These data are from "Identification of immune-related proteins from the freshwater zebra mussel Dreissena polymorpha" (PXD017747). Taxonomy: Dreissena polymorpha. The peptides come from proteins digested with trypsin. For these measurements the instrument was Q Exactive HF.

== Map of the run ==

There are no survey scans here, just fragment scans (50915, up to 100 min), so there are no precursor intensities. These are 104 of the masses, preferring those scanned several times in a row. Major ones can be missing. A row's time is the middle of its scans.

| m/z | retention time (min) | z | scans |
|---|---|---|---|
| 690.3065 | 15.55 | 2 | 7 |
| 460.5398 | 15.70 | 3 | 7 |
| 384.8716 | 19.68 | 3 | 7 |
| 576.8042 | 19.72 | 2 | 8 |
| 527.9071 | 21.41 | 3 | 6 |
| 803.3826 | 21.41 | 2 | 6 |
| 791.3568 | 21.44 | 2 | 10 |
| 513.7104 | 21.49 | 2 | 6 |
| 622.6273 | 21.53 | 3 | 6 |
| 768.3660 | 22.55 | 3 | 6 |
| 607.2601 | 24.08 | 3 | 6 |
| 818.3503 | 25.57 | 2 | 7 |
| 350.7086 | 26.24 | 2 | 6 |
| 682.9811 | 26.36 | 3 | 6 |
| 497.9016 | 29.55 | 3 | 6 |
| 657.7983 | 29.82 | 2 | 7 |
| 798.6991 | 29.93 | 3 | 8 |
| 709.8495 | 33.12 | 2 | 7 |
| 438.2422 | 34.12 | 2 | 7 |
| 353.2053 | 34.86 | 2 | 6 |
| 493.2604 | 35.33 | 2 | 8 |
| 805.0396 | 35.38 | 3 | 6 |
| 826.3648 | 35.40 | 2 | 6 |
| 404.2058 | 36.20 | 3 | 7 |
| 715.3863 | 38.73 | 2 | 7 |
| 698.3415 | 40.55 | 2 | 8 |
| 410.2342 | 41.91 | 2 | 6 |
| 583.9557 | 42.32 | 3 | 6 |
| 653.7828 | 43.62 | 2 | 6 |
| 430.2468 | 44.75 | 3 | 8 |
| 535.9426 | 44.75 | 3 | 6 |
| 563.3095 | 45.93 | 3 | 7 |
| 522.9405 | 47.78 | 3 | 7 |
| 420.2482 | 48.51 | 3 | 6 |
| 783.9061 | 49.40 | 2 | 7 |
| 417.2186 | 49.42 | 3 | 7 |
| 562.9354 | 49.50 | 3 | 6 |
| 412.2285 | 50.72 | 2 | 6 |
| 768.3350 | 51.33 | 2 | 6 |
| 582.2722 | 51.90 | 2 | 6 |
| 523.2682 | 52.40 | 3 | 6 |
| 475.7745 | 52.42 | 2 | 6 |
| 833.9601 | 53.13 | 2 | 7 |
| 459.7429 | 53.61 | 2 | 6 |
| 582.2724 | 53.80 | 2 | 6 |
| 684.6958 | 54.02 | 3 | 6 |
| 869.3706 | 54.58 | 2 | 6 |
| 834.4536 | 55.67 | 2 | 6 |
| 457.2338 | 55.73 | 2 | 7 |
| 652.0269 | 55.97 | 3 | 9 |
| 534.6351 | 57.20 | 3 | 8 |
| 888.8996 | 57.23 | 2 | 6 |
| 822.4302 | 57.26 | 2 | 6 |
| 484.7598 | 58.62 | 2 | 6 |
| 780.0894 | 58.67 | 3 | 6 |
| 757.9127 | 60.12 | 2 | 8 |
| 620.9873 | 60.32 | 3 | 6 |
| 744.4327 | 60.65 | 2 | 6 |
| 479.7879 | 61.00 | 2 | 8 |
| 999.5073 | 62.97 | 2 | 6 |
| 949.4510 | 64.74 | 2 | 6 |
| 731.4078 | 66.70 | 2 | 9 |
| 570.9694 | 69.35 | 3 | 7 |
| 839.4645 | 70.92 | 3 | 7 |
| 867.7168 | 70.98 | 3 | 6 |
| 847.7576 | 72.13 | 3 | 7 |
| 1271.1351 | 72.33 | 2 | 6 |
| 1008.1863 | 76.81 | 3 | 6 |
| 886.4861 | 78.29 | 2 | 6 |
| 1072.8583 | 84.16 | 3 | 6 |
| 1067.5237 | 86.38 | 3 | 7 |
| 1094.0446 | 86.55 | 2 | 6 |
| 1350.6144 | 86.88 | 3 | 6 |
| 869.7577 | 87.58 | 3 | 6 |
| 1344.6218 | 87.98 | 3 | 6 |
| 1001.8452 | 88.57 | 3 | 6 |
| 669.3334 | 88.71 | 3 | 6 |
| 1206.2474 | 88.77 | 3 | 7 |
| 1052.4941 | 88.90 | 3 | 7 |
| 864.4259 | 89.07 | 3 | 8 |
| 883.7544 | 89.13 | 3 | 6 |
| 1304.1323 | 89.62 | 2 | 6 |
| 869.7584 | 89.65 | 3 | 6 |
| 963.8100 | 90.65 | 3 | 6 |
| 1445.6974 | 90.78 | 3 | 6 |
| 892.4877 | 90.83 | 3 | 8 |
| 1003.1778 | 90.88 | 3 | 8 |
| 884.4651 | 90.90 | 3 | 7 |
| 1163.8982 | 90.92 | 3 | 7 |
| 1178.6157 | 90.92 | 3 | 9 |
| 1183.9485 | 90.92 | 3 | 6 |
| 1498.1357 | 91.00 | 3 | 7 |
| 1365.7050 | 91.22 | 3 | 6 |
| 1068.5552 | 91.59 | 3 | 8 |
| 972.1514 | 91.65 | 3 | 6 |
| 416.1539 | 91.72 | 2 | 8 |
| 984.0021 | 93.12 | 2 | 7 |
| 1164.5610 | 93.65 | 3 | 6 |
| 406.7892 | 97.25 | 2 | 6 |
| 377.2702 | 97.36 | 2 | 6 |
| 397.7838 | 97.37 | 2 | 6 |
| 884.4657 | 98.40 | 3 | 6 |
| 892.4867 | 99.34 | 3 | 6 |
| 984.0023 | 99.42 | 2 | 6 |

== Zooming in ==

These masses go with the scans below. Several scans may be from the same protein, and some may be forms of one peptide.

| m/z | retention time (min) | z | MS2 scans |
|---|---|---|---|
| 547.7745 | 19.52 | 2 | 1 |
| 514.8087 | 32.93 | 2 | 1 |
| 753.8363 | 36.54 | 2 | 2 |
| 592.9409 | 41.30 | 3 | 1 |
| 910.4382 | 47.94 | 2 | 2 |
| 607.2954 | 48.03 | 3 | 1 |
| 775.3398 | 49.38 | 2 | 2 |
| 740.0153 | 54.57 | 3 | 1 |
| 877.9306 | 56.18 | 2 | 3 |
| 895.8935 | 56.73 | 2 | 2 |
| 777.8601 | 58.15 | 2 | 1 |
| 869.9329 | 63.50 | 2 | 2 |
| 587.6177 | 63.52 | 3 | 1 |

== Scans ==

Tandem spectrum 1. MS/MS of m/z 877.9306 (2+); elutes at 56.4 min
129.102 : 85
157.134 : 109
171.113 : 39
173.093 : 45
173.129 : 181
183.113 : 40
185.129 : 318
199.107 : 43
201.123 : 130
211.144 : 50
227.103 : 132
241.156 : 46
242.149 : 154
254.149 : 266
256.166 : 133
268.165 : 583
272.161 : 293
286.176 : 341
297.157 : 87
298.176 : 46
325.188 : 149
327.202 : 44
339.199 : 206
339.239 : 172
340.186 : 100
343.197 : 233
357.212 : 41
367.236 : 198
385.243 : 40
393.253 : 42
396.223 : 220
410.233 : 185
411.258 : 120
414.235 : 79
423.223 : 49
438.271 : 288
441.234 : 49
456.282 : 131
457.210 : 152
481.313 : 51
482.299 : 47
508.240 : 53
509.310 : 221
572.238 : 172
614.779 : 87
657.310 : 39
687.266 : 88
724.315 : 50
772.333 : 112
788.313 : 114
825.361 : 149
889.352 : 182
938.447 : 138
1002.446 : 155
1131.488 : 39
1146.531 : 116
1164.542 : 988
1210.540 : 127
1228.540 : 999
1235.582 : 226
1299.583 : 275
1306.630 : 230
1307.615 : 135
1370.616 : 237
What each peak is:
m/z 457.210: y3
m/z 572.238: y4
m/z 687.266: y5
m/z 788.313: y6
m/z 1002.446: y8
m/z 1131.488: y9
m/z 1228.540: y10
m/z 614.779: y10++
m/z 1299.583: y11
m/z 1370.616: y12
m/z 185.129: b2
m/z 286.176: b3
m/z 385.243: b4
m/z 456.282: b5
m/z 129.102: y1-H2O
m/z 508.240: y4-CH4SO
m/z 724.315: y6-CH4SO
m/z 825.361: y7-CH4SO
m/z 938.447: y8-CH4SO
m/z 1164.542: y10-CH4SO
m/z 1210.540: y10-H2O
m/z 1235.582: y11-CH4SO
m/z 268.165: b3-H2O
m/z 367.236: b4-H2O
m/z 438.271: b5-H2O
m/z 509.310: b6-H2O
m/z 157.134: a2
m/z 171.113: int(VA)
m/z 173.093: int(AT)
m/z 173.129: int(TV-CO)
m/z 183.113: int(TV-H2O)
m/z 199.107: int(PE-CO)
m/z 201.123: int(TV)
m/z 227.103: int(PE)
m/z 242.149: int(VAA)
m/z 254.149: int(ATV-H2O)
m/z 272.161: int(ATV)
m/z 340.186: int(PEL)
m/z 343.197: int(ATVA)
m/z 441.234: int(PELT)
m/z 657.310: int(PELTTD)
Match: LATVAAPELTTDDM(ox)YK [near certain, 99%]
Source protein: Uncharacterized protein (DPMN_026950, A0A9D4RET4)

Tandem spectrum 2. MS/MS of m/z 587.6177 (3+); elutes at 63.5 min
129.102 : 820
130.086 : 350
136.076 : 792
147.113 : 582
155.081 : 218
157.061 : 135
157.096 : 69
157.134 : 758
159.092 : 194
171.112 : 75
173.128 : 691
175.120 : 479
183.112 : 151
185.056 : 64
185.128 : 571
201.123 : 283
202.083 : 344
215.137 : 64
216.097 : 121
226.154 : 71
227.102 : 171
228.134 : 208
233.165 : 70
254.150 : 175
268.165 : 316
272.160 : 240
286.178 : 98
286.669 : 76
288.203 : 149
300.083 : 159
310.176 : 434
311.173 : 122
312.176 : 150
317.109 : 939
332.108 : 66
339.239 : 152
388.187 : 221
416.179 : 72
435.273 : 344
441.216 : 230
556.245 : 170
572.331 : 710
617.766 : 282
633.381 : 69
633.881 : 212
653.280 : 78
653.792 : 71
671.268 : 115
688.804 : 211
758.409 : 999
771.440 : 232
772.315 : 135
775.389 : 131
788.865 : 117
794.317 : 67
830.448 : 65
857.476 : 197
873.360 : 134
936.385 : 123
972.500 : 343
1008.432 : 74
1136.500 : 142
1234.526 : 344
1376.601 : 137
Relative to scan 1, the neutral mass is about 5.98 Da heavier. The peaks in common include that scan's b2 and b3. Moved by the same mass, divided by the ion's charge: that scan's y10 to 1234.526, y10++ to 617.766, y12 to 1376.601.
What each peak is:
m/z 147.113: y1
m/z 310.176: y2
m/z 441.216: y3
m/z 556.245: y4
m/z 671.268: y5
m/z 772.315: y6
m/z 873.360: y7
m/z 1234.526: y10
m/z 617.766: y10++
m/z 653.280: y11++
m/z 1376.601: y12
m/z 688.804: y12++
m/z 788.865: y14++
m/z 185.128: b2
m/z 286.178: b3
m/z 775.389: b8
m/z 129.102: y1-H2O
m/z 130.086: y1-NH3
m/z 268.165: b3-H2O
m/z 157.134: a2
m/z 254.150: int(ATV-H2O)
m/z 272.160: int(ATV)
m/z 332.108: int(TDD)
m/z 136.076: immonium Y
Match: LATVAAPELTTDDMYK + a sodium ion in place of a proton (+21.982 Da) (site open) [very likely, 90%]
Source protein: Uncharacterized protein (DPMN_026950, A0A9D4RET4)

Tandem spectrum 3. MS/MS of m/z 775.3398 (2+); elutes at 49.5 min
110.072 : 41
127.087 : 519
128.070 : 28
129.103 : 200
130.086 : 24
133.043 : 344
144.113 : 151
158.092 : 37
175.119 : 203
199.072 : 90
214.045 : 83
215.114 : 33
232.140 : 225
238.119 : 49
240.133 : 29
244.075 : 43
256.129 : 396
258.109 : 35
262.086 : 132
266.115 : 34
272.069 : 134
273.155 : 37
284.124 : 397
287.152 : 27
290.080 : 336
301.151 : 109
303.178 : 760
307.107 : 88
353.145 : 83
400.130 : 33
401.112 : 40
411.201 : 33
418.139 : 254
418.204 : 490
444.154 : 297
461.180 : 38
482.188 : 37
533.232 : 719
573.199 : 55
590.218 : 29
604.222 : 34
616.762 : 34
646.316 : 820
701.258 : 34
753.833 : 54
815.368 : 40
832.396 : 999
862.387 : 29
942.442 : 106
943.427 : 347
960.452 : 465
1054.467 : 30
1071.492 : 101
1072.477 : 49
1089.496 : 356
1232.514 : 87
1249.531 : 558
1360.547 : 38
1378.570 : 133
What each peak is:
m/z 175.119: y1
m/z 232.140: y2
m/z 303.178: y3
m/z 418.204: y4
m/z 533.232: y5
m/z 646.316: y6
m/z 832.396: y7
m/z 960.452: y8
m/z 1089.496: y9
m/z 1249.531: y10
m/z 1378.570: y11
m/z 301.151: b2
m/z 461.180: b3
m/z 590.218: b4
m/z 158.092: y1-NH3
m/z 215.114: y2-NH3
m/z 815.368: y7-NH3
m/z 942.442: y8-H2O
m/z 943.427: y8-NH3
m/z 1071.492: y9-H2O
m/z 1072.477: y9-NH3
m/z 1360.547: y11-H2O
m/z 284.124: b2-NH3
m/z 444.154: b3-NH3
m/z 573.199: b4-NH3
m/z 701.258: b5-NH3
m/z 144.113: a1
m/z 273.155: a2
m/z 258.109: int(EQ)
m/z 262.086: int(EC(cam)-CO)
m/z 272.069: int(EC(cam)-H2O)
m/z 290.080: int(EC(cam))
m/z 400.130: int(C(cam)EQ-H2O)
m/z 418.139: int(C(cam)EQ)
m/z 604.222: int(C(cam)EQW)
m/z 133.043: immonium C(cam)
Match: K(carb)EC(cam)EQWLDDAGR [likely, 80%]; (carb)-KEC(cam)EQWLDDAGR [long shot, 10%]
Positional isomers that this scan does not fully resolve.
Source protein: Uncharacterized protein (DPMN_026950, A0A9D4RET4)

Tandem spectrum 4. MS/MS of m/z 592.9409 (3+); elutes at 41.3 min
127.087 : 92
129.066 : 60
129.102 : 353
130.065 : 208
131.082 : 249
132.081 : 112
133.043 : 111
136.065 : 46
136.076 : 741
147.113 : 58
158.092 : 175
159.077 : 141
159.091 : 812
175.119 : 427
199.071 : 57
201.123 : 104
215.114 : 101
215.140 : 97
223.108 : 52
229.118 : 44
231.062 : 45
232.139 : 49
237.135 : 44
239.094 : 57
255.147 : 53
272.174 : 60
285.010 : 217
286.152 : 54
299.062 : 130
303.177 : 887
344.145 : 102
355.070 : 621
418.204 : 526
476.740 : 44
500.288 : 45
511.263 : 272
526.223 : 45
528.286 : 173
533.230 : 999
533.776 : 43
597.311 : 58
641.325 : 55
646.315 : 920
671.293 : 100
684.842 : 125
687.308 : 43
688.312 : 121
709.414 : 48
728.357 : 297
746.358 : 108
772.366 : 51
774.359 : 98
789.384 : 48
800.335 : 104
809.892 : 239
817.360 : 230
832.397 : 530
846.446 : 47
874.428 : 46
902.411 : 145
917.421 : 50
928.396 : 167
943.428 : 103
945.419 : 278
What each peak is:
m/z 175.119: y1
m/z 232.139: y2
m/z 303.177: y3
m/z 418.204: y4
m/z 533.230: y5
m/z 646.315: y6
m/z 832.397: y7
m/z 528.286: b4
m/z 688.312: b5
m/z 817.360: b6
m/z 945.419: b7
m/z 158.092: y1-NH3
m/z 215.114: y2-NH3
m/z 286.152: y3-NH3
m/z 943.428: y8-NH3
m/z 511.263: b4-NH3
m/z 671.293: b5-NH3
m/z 800.335: b6-NH3
m/z 928.396: b7-NH3
m/z 917.421: a7
m/z 129.066: int(AG)
m/z 201.123: int(LD-CO)
m/z 229.118: int(LD)
m/z 231.062: int(DD)
m/z 344.145: int(LDD)
m/z 133.043: immonium C(cam)
m/z 159.091: immonium W
Match: ARK(carb)EC(cam)EQWLDDAGR [very likely, 85%]
Source protein: Uncharacterized protein (DPMN_026950, A0A9D4RET4)

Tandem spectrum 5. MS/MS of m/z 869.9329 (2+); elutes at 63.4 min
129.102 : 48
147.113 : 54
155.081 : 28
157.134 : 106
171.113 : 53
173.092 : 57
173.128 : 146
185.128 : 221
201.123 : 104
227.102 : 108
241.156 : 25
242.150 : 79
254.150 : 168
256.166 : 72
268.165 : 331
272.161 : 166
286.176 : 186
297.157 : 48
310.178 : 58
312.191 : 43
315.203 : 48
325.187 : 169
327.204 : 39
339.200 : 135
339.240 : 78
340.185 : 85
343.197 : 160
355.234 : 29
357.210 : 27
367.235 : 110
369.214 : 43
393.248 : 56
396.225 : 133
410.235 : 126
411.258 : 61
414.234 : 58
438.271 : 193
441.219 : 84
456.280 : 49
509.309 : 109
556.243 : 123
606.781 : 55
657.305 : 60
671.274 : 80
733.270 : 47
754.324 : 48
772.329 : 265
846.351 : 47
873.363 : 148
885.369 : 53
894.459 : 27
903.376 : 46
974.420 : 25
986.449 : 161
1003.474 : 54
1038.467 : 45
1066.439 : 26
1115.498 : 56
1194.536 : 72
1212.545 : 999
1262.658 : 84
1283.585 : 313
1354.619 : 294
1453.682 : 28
Compared with scan 1, the neutral mass is about 16.00 Da lighter. The peaks in common include scan 1's b2, b3 and b5. Moved by the same mass: that scan's y3 to 441.219, y4 to 556.243, y5 to 671.274, y6 to 772.329, y8 to 986.449.
What each peak is:
m/z 147.113: y1
m/z 310.178: y2
m/z 441.219: y3
m/z 556.243: y4
m/z 671.274: y5
m/z 772.329: y6
m/z 873.363: y7
m/z 986.449: y8
m/z 1115.498: y9
m/z 1212.545: y10
m/z 606.781: y10++
m/z 1283.585: y11
m/z 1354.619: y12
m/z 1453.682: y13
m/z 185.128: b2
m/z 286.176: b3
m/z 456.280: b5
m/z 129.102: y1-H2O
m/z 1194.536: y10-H2O
m/z 268.165: b3-H2O
m/z 367.235: b4-H2O
m/z 438.271: b5-H2O
m/z 509.309: b6-H2O
m/z 157.134: a2
m/z 155.081: int(AT-H2O)
m/z 171.113: int(VA)
m/z 173.092: int(AT)
m/z 173.128: int(TV-CO)
m/z 201.123: int(TV)
m/z 227.102: int(PE)
m/z 242.150: int(VAA)
m/z 254.150: int(ATV-H2O)
m/z 272.161: int(ATV)
m/z 339.200: int(VAAP)
m/z 340.185: int(PEL)
m/z 343.197: int(ATVA)
m/z 657.305: int(PELTTD)
Match: LATVAAPELTTDDMYK [near certain, 99%]
Source protein: Uncharacterized protein (DPMN_026950, A0A9D4RET4)

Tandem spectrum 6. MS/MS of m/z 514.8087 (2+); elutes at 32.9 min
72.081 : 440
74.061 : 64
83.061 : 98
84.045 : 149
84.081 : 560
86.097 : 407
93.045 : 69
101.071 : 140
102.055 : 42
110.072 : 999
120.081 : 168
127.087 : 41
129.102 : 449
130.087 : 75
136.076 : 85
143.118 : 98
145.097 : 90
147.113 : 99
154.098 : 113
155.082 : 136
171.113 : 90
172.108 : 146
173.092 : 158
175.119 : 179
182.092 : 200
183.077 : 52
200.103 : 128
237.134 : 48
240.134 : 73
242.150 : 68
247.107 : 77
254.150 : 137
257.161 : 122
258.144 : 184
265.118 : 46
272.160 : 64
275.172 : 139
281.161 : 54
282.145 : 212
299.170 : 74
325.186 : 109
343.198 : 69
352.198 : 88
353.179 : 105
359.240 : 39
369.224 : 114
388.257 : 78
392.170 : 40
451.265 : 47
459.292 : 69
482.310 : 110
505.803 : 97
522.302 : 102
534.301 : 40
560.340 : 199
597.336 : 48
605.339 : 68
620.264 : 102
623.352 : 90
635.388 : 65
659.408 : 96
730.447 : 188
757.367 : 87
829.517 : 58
What each peak is:
m/z 147.113: y1
m/z 275.172: y2
m/z 388.257: y3
m/z 459.292: y4
m/z 560.340: y5
m/z 659.408: y6
m/z 730.447: y7
m/z 829.517: y8
m/z 200.103: b2
m/z 299.170: b3
m/z 129.102: y1-H2O
m/z 130.087: y1-NH3
m/z 257.161: y2-H2O
m/z 258.144: y2-NH3
m/z 272.160: y5-NH3++
m/z 182.092: b2-H2O
m/z 183.077: b2-NH3
m/z 281.161: b3-H2O
m/z 282.145: b3-NH3
m/z 352.198: b4-H2O
m/z 353.179: b4-NH3
m/z 451.265: b5-H2O
m/z 623.352: b7-H2O
m/z 101.071: a1
m/z 172.108: a2
m/z 505.803: precursor-H2O++
m/z 143.118: int(AV-CO)
m/z 171.113: int(AV)
m/z 242.150: int(IQ)
m/z 343.198: int(AVTA)
m/z 72.081: immonium V
m/z 74.061: immonium T
m/z 84.045: immonium Q-NH3
m/z 84.081: immonium K-NH3
m/z 86.097: immonium L/I
Match: QAVAVTAIQK [near certain, 99%]
Source protein: Uncharacterized protein (DPMN_026950, A0A9D4RET4)
Likely also present: TAVC(cam)DIPPR/2 at m/z 514.76, with b2 173.092, y1 175.119, y3 369.224, y4 482.310, y5 597.336, y6 757.367

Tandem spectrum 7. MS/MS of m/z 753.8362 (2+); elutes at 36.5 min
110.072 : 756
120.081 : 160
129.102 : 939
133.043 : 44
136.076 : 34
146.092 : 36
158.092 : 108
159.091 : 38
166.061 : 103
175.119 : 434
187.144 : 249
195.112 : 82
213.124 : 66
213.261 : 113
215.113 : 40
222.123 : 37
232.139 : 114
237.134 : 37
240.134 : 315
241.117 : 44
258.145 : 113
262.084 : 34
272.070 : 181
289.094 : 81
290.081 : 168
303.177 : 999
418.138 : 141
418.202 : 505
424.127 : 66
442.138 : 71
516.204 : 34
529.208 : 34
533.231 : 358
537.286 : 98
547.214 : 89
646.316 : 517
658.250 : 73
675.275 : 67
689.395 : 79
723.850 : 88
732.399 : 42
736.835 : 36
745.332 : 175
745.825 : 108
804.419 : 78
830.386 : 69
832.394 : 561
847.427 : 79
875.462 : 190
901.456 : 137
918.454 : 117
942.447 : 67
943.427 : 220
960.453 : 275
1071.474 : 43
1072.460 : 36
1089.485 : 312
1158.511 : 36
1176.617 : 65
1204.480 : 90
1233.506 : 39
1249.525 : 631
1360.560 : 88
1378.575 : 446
Relative to scan 4, the neutral mass is about 270.14 Da lighter. Recurring here: scan 4's y1, y2, y3, y4, y5, y6 and y7. Moved by the same mass: scan 4's b4 to 258.145 (b2 here), b6 to 547.214 (b4 here), b7 to 675.275 (b5 here).
What each peak is:
m/z 175.119: y1
m/z 232.139: y2
m/z 303.177: y3
m/z 418.202: y4
m/z 533.231: y5
m/z 646.316: y6
m/z 832.394: y7
m/z 960.453: y8
m/z 1249.525: y10
m/z 1378.575: y11
m/z 258.145: b2
m/z 547.214: b4
m/z 675.275: b5
m/z 158.092: y1-NH3
m/z 215.113: y2-NH3
m/z 516.204: y5-NH3
m/z 942.447: y8-H2O
m/z 943.427: y8-NH3
m/z 1360.560: y11-H2O
m/z 240.134: b2-H2O
m/z 241.117: b2-NH3
m/z 529.208: b4-H2O
m/z 658.250: b5-NH3
m/z 262.084: int(EC(cam)-CO)
m/z 272.070: int(EC(cam)-H2O)
m/z 290.081: int(EC(cam))
m/z 418.138: int(C(cam)EQ)
m/z 133.043: immonium C(cam)
m/z 159.091: immonium W
Match: KEC(cam)EQWLDDAGR [near certain, 99%]
Source protein: Uncharacterized protein (DPMN_026950, A0A9D4RET4)

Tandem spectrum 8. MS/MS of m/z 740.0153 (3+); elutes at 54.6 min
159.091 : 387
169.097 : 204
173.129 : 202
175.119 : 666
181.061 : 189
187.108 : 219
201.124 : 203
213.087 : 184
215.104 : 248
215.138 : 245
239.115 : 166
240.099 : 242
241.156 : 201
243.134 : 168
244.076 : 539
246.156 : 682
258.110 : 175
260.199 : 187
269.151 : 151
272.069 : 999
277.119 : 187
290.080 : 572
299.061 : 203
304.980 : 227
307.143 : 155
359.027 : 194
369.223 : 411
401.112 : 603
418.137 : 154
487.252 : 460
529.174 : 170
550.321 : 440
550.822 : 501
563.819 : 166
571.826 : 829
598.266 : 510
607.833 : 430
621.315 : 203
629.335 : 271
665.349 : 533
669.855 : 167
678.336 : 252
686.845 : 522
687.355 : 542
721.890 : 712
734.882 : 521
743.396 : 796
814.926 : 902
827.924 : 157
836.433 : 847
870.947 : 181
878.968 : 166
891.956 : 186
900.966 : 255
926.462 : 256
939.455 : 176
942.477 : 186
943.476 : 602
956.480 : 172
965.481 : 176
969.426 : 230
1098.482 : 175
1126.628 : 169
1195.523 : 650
What each peak is: no assignments
Match: no peptide assigned

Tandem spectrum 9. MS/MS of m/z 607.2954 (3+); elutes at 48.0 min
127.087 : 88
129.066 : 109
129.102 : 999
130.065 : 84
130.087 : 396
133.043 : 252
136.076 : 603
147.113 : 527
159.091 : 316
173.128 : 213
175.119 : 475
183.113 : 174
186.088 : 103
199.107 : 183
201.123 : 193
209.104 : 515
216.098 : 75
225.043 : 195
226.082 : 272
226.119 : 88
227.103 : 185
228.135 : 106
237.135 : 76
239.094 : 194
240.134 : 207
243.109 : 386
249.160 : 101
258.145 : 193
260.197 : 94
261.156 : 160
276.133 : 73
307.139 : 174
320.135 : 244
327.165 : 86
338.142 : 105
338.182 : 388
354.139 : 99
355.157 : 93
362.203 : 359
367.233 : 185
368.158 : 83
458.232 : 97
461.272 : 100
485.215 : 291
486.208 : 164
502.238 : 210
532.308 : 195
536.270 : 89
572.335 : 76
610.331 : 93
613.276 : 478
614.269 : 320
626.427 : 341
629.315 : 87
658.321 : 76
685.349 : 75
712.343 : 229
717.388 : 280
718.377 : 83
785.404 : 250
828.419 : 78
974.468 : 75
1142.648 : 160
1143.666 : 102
What each peak is:
m/z 147.113: y1
m/z 261.156: y2
m/z 362.203: y3
m/z 461.272: y4
m/z 532.308: y5
m/z 717.388: y7
m/z 536.270: y10++
m/z 201.123: b2
m/z 258.145: b3
m/z 129.102: y1-H2O
m/z 130.087: y1-NH3
m/z 828.419: y8-NH3
m/z 183.113: b2-H2O
m/z 240.134: b3-H2O
m/z 173.128: a2
m/z 133.043: immonium C(cam)
Match: LSGMC(cam)LSPEQGQAVTNK [near certain, 99%]
Source protein: Uncharacterized protein (DPMN_026950, A0A9D4RET4)

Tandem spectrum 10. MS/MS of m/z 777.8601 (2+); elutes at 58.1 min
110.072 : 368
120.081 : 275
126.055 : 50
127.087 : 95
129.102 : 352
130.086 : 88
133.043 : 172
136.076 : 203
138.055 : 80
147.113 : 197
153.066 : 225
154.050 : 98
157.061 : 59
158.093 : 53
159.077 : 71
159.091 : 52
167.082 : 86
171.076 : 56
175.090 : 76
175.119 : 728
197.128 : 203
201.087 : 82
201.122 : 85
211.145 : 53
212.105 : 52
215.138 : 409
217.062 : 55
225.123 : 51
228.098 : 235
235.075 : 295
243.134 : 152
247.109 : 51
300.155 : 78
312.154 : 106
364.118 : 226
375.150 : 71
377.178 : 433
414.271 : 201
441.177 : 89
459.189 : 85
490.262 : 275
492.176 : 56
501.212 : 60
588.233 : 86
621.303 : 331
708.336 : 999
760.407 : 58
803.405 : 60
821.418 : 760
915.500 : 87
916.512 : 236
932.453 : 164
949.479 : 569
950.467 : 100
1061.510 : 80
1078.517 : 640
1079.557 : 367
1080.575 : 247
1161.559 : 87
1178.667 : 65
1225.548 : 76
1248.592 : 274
What each peak is:
m/z 175.119: y1
m/z 377.178: y3
m/z 490.262: y4
m/z 621.303: y5
m/z 708.336: y6
m/z 821.418: y7
m/z 949.479: y8
m/z 1078.517: y9
m/z 1225.548: y10
m/z 243.134: b2
m/z 158.093: y1-NH3
m/z 803.405: y7-H2O
m/z 932.453: y8-NH3
m/z 1161.559: y10-CH4SO
m/z 1248.592: y11-CH4SO
m/z 225.123: b2-H2O
m/z 312.154: b3-H2O
m/z 459.189: b4-H2O
m/z 588.233: b5-H2O
m/z 215.138: a2
m/z 201.122: int(LS)
m/z 217.062: int(SM(ox)-H2O)
m/z 235.075: int(SM(ox))
m/z 364.118: int(SM(ox)E)
m/z 492.176: int(SM(ox)EQ)
Match: ELSM(ox)EQLSMLSDR [near certain, 99%]
Source protein: Uncharacterized protein (DPMN_026950, A0A9D4RET4)

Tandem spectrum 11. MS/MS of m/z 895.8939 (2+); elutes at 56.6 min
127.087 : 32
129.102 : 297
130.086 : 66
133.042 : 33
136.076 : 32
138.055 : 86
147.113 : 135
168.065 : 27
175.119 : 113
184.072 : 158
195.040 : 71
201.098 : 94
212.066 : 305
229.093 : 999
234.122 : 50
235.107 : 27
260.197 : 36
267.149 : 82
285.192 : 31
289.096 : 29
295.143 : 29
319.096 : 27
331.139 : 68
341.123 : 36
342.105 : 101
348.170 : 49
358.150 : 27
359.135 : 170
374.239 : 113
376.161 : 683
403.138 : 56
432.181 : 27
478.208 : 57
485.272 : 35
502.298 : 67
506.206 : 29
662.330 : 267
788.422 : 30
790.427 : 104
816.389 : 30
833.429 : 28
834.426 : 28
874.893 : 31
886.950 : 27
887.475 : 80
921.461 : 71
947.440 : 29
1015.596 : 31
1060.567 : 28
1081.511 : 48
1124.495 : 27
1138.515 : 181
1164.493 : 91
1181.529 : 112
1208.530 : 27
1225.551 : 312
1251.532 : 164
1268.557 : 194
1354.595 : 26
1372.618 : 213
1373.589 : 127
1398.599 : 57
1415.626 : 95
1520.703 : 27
What each peak is:
m/z 147.113: y1
m/z 260.197: y2
m/z 374.239: y3
m/z 502.298: y4
m/z 662.330: y5
m/z 833.429: y6
m/z 1124.495: y8
m/z 1181.529: y9
m/z 1268.557: y10
m/z 1415.626: y11
m/z 229.093: b2
m/z 376.161: b3
m/z 129.102: y1-H2O
m/z 130.086: y1-NH3
m/z 485.272: y4-NH3
m/z 947.440: y7-NH3
m/z 1164.493: y9-NH3
m/z 1251.532: y10-NH3
m/z 1398.599: y11-NH3
m/z 212.066: b2-NH3
m/z 358.150: b3-H2O
m/z 359.135: b3-NH3
m/z 506.206: b4-NH3
m/z 201.098: a2
m/z 348.170: a3
m/z 235.107: int(FS)
m/z 267.149: int(FF-CO)
m/z 289.096: int(C(cam)Q)
m/z 295.143: int(FF)
m/z 403.138: int(C(cam)QN)
m/z 133.042: immonium C(cam)
m/z 834.426: y6 iso1
Match: NNFFSGC(cam)MK(carb)C(cam)QNLK [very likely, 85%]
Source protein: Uncharacterized protein (DPMN_026950, A0A9D4RET4)

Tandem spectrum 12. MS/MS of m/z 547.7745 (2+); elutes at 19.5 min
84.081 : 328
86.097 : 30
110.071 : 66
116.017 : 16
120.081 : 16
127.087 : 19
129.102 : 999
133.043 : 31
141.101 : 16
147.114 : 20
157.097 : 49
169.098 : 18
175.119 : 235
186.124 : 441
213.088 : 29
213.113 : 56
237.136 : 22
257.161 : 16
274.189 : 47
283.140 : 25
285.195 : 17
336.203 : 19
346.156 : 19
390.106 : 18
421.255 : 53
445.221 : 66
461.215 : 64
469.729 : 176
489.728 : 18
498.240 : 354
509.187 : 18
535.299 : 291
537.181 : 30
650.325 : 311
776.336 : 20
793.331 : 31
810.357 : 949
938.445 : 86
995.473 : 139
What each peak is:
m/z 175.119: y1
m/z 274.189: y2
m/z 421.255: y3
m/z 535.299: y4
m/z 650.325: y5
m/z 810.357: y6
m/z 938.445: y7
m/z 469.729: y7++
m/z 995.473: y8
m/z 498.240: y8++
m/z 157.097: b2
m/z 285.195: b3
m/z 445.221: b4
m/z 257.161: y2-NH3
m/z 793.331: y6-NH3
m/z 461.215: y7-NH3++
m/z 489.728: y8-NH3++
m/z 129.102: a2
m/z 186.124: int(GK)
m/z 346.156: int(GKC(cam))
m/z 390.106: int(C(cam)DN)
m/z 84.081: immonium K-NH3
m/z 120.081: immonium F
m/z 133.043: immonium C(cam)
Match: VGKC(cam)DNFVR [near certain, 99%]
Source protein: Uncharacterized protein (DPMN_026950, A0A9D4RET4)

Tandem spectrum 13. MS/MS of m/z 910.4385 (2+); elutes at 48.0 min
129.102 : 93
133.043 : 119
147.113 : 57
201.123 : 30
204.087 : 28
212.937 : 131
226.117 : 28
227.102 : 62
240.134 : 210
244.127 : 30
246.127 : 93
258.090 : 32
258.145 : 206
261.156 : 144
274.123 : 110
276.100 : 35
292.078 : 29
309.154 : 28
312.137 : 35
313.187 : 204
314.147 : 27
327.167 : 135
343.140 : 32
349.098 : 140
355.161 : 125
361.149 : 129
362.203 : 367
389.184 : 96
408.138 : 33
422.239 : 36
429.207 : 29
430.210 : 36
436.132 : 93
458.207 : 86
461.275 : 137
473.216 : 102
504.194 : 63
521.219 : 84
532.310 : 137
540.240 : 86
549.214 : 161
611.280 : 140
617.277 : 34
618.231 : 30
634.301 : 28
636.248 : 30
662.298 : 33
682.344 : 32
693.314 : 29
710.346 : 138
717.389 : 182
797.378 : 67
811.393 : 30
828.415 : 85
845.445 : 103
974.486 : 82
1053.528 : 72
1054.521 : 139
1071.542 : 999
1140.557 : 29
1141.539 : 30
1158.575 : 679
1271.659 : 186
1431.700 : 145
The same neutral mass as scan 9, at another charge and at about the same time. Recurring here: that scan's b2, b3, y1, y2, y3, y4, y5 and y7.
What each peak is:
m/z 147.113: y1
m/z 261.156: y2
m/z 362.203: y3
m/z 461.275: y4
m/z 532.310: y5
m/z 717.389: y7
m/z 845.445: y8
m/z 974.486: y9
m/z 1071.542: y10
m/z 1158.575: y11
m/z 1271.659: y12
m/z 1431.700: y13
m/z 201.123: b2
m/z 258.145: b3
m/z 389.184: b4
m/z 549.214: b5
m/z 662.298: b6
m/z 129.102: y1-H2O
m/z 244.127: y2-NH3
m/z 828.415: y8-NH3
m/z 1053.528: y10-H2O
m/z 1054.521: y10-NH3
m/z 1140.557: y11-H2O
m/z 1141.539: y11-NH3
m/z 240.134: b3-H2O
m/z 521.219: a5
m/z 634.301: a6
m/z 227.102: int(PE)
m/z 246.127: int(C(cam)L-CO)
m/z 258.090: int(SGM-H2O)
m/z 274.123: int(C(cam)L)
m/z 276.100: int(SGM)
m/z 292.078: int(MC(cam))
m/z 314.147: int(QGQ)
m/z 349.098: int(GMC(cam))
m/z 355.161: int(PEQ)
m/z 436.132: int(SGMC(cam))
m/z 458.207: int(C(cam)LSP)
m/z 540.240: int(PEQGQ)
m/z 611.280: int(PEQGQA)
m/z 133.043: immonium C(cam)
Match: LSGMC(cam)LSPEQGQAVTNK [near certain, 99%]
Source protein: Uncharacterized protein (DPMN_026950, A0A9D4RET4)

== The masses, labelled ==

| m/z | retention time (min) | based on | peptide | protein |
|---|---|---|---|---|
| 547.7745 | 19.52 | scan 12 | VGKC(cam)DNFVR | Uncharacterized protein (A0A9D4RET4) |
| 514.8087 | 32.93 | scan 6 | QAVAVTAIQK | Uncharacterized protein (A0A9D4RET4) |
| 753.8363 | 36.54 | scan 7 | KEC(cam)EQWLDDAGR | Uncharacterized protein (A0A9D4RET4) |
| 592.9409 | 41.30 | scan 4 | ARK(carb)EC(cam)EQWLDDAGR | Uncharacterized protein (A0A9D4RET4) |
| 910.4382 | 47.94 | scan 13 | LSGMC(cam)LSPEQGQAVTNK | Uncharacterized protein (A0A9D4RET4) |
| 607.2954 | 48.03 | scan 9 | LSGMC(cam)LSPEQGQAVTNK | Uncharacterized protein (A0A9D4RET4) |
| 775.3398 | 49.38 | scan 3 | K(carb)EC(cam)EQWLDDAGR (site uncertain) | Uncharacterized protein (A0A9D4RET4) |
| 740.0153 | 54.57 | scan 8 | unknown | - |
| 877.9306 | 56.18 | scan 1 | LATVAAPELTTDDM(ox)YK | Uncharacterized protein (A0A9D4RET4) |
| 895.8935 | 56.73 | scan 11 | NNFFSGC(cam)MK(carb)C(cam)QNLK | Uncharacterized protein (A0A9D4RET4) |
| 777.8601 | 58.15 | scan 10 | ELSM(ox)EQLSMLSDR | Uncharacterized protein (A0A9D4RET4) |
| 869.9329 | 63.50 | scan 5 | LATVAAPELTTDDMYK | Uncharacterized protein (A0A9D4RET4) |
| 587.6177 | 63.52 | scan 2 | LATVAAPELTTDDMYK plus a sodium ion in place of a proton (+21.982 Da), site not determined | Uncharacterized protein (A0A9D4RET4) |

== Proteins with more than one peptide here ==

- Scans 1, 2, 3, 4, 5, 6, 7, 9, 10, 11, 12 and 13: 8 peptides of Uncharacterized protein (DPMN_026950, A0A9D4RET4). These scans cover residues 19-27, 34-47, 87-119, 161-174 and 444-466 of its 621 residues.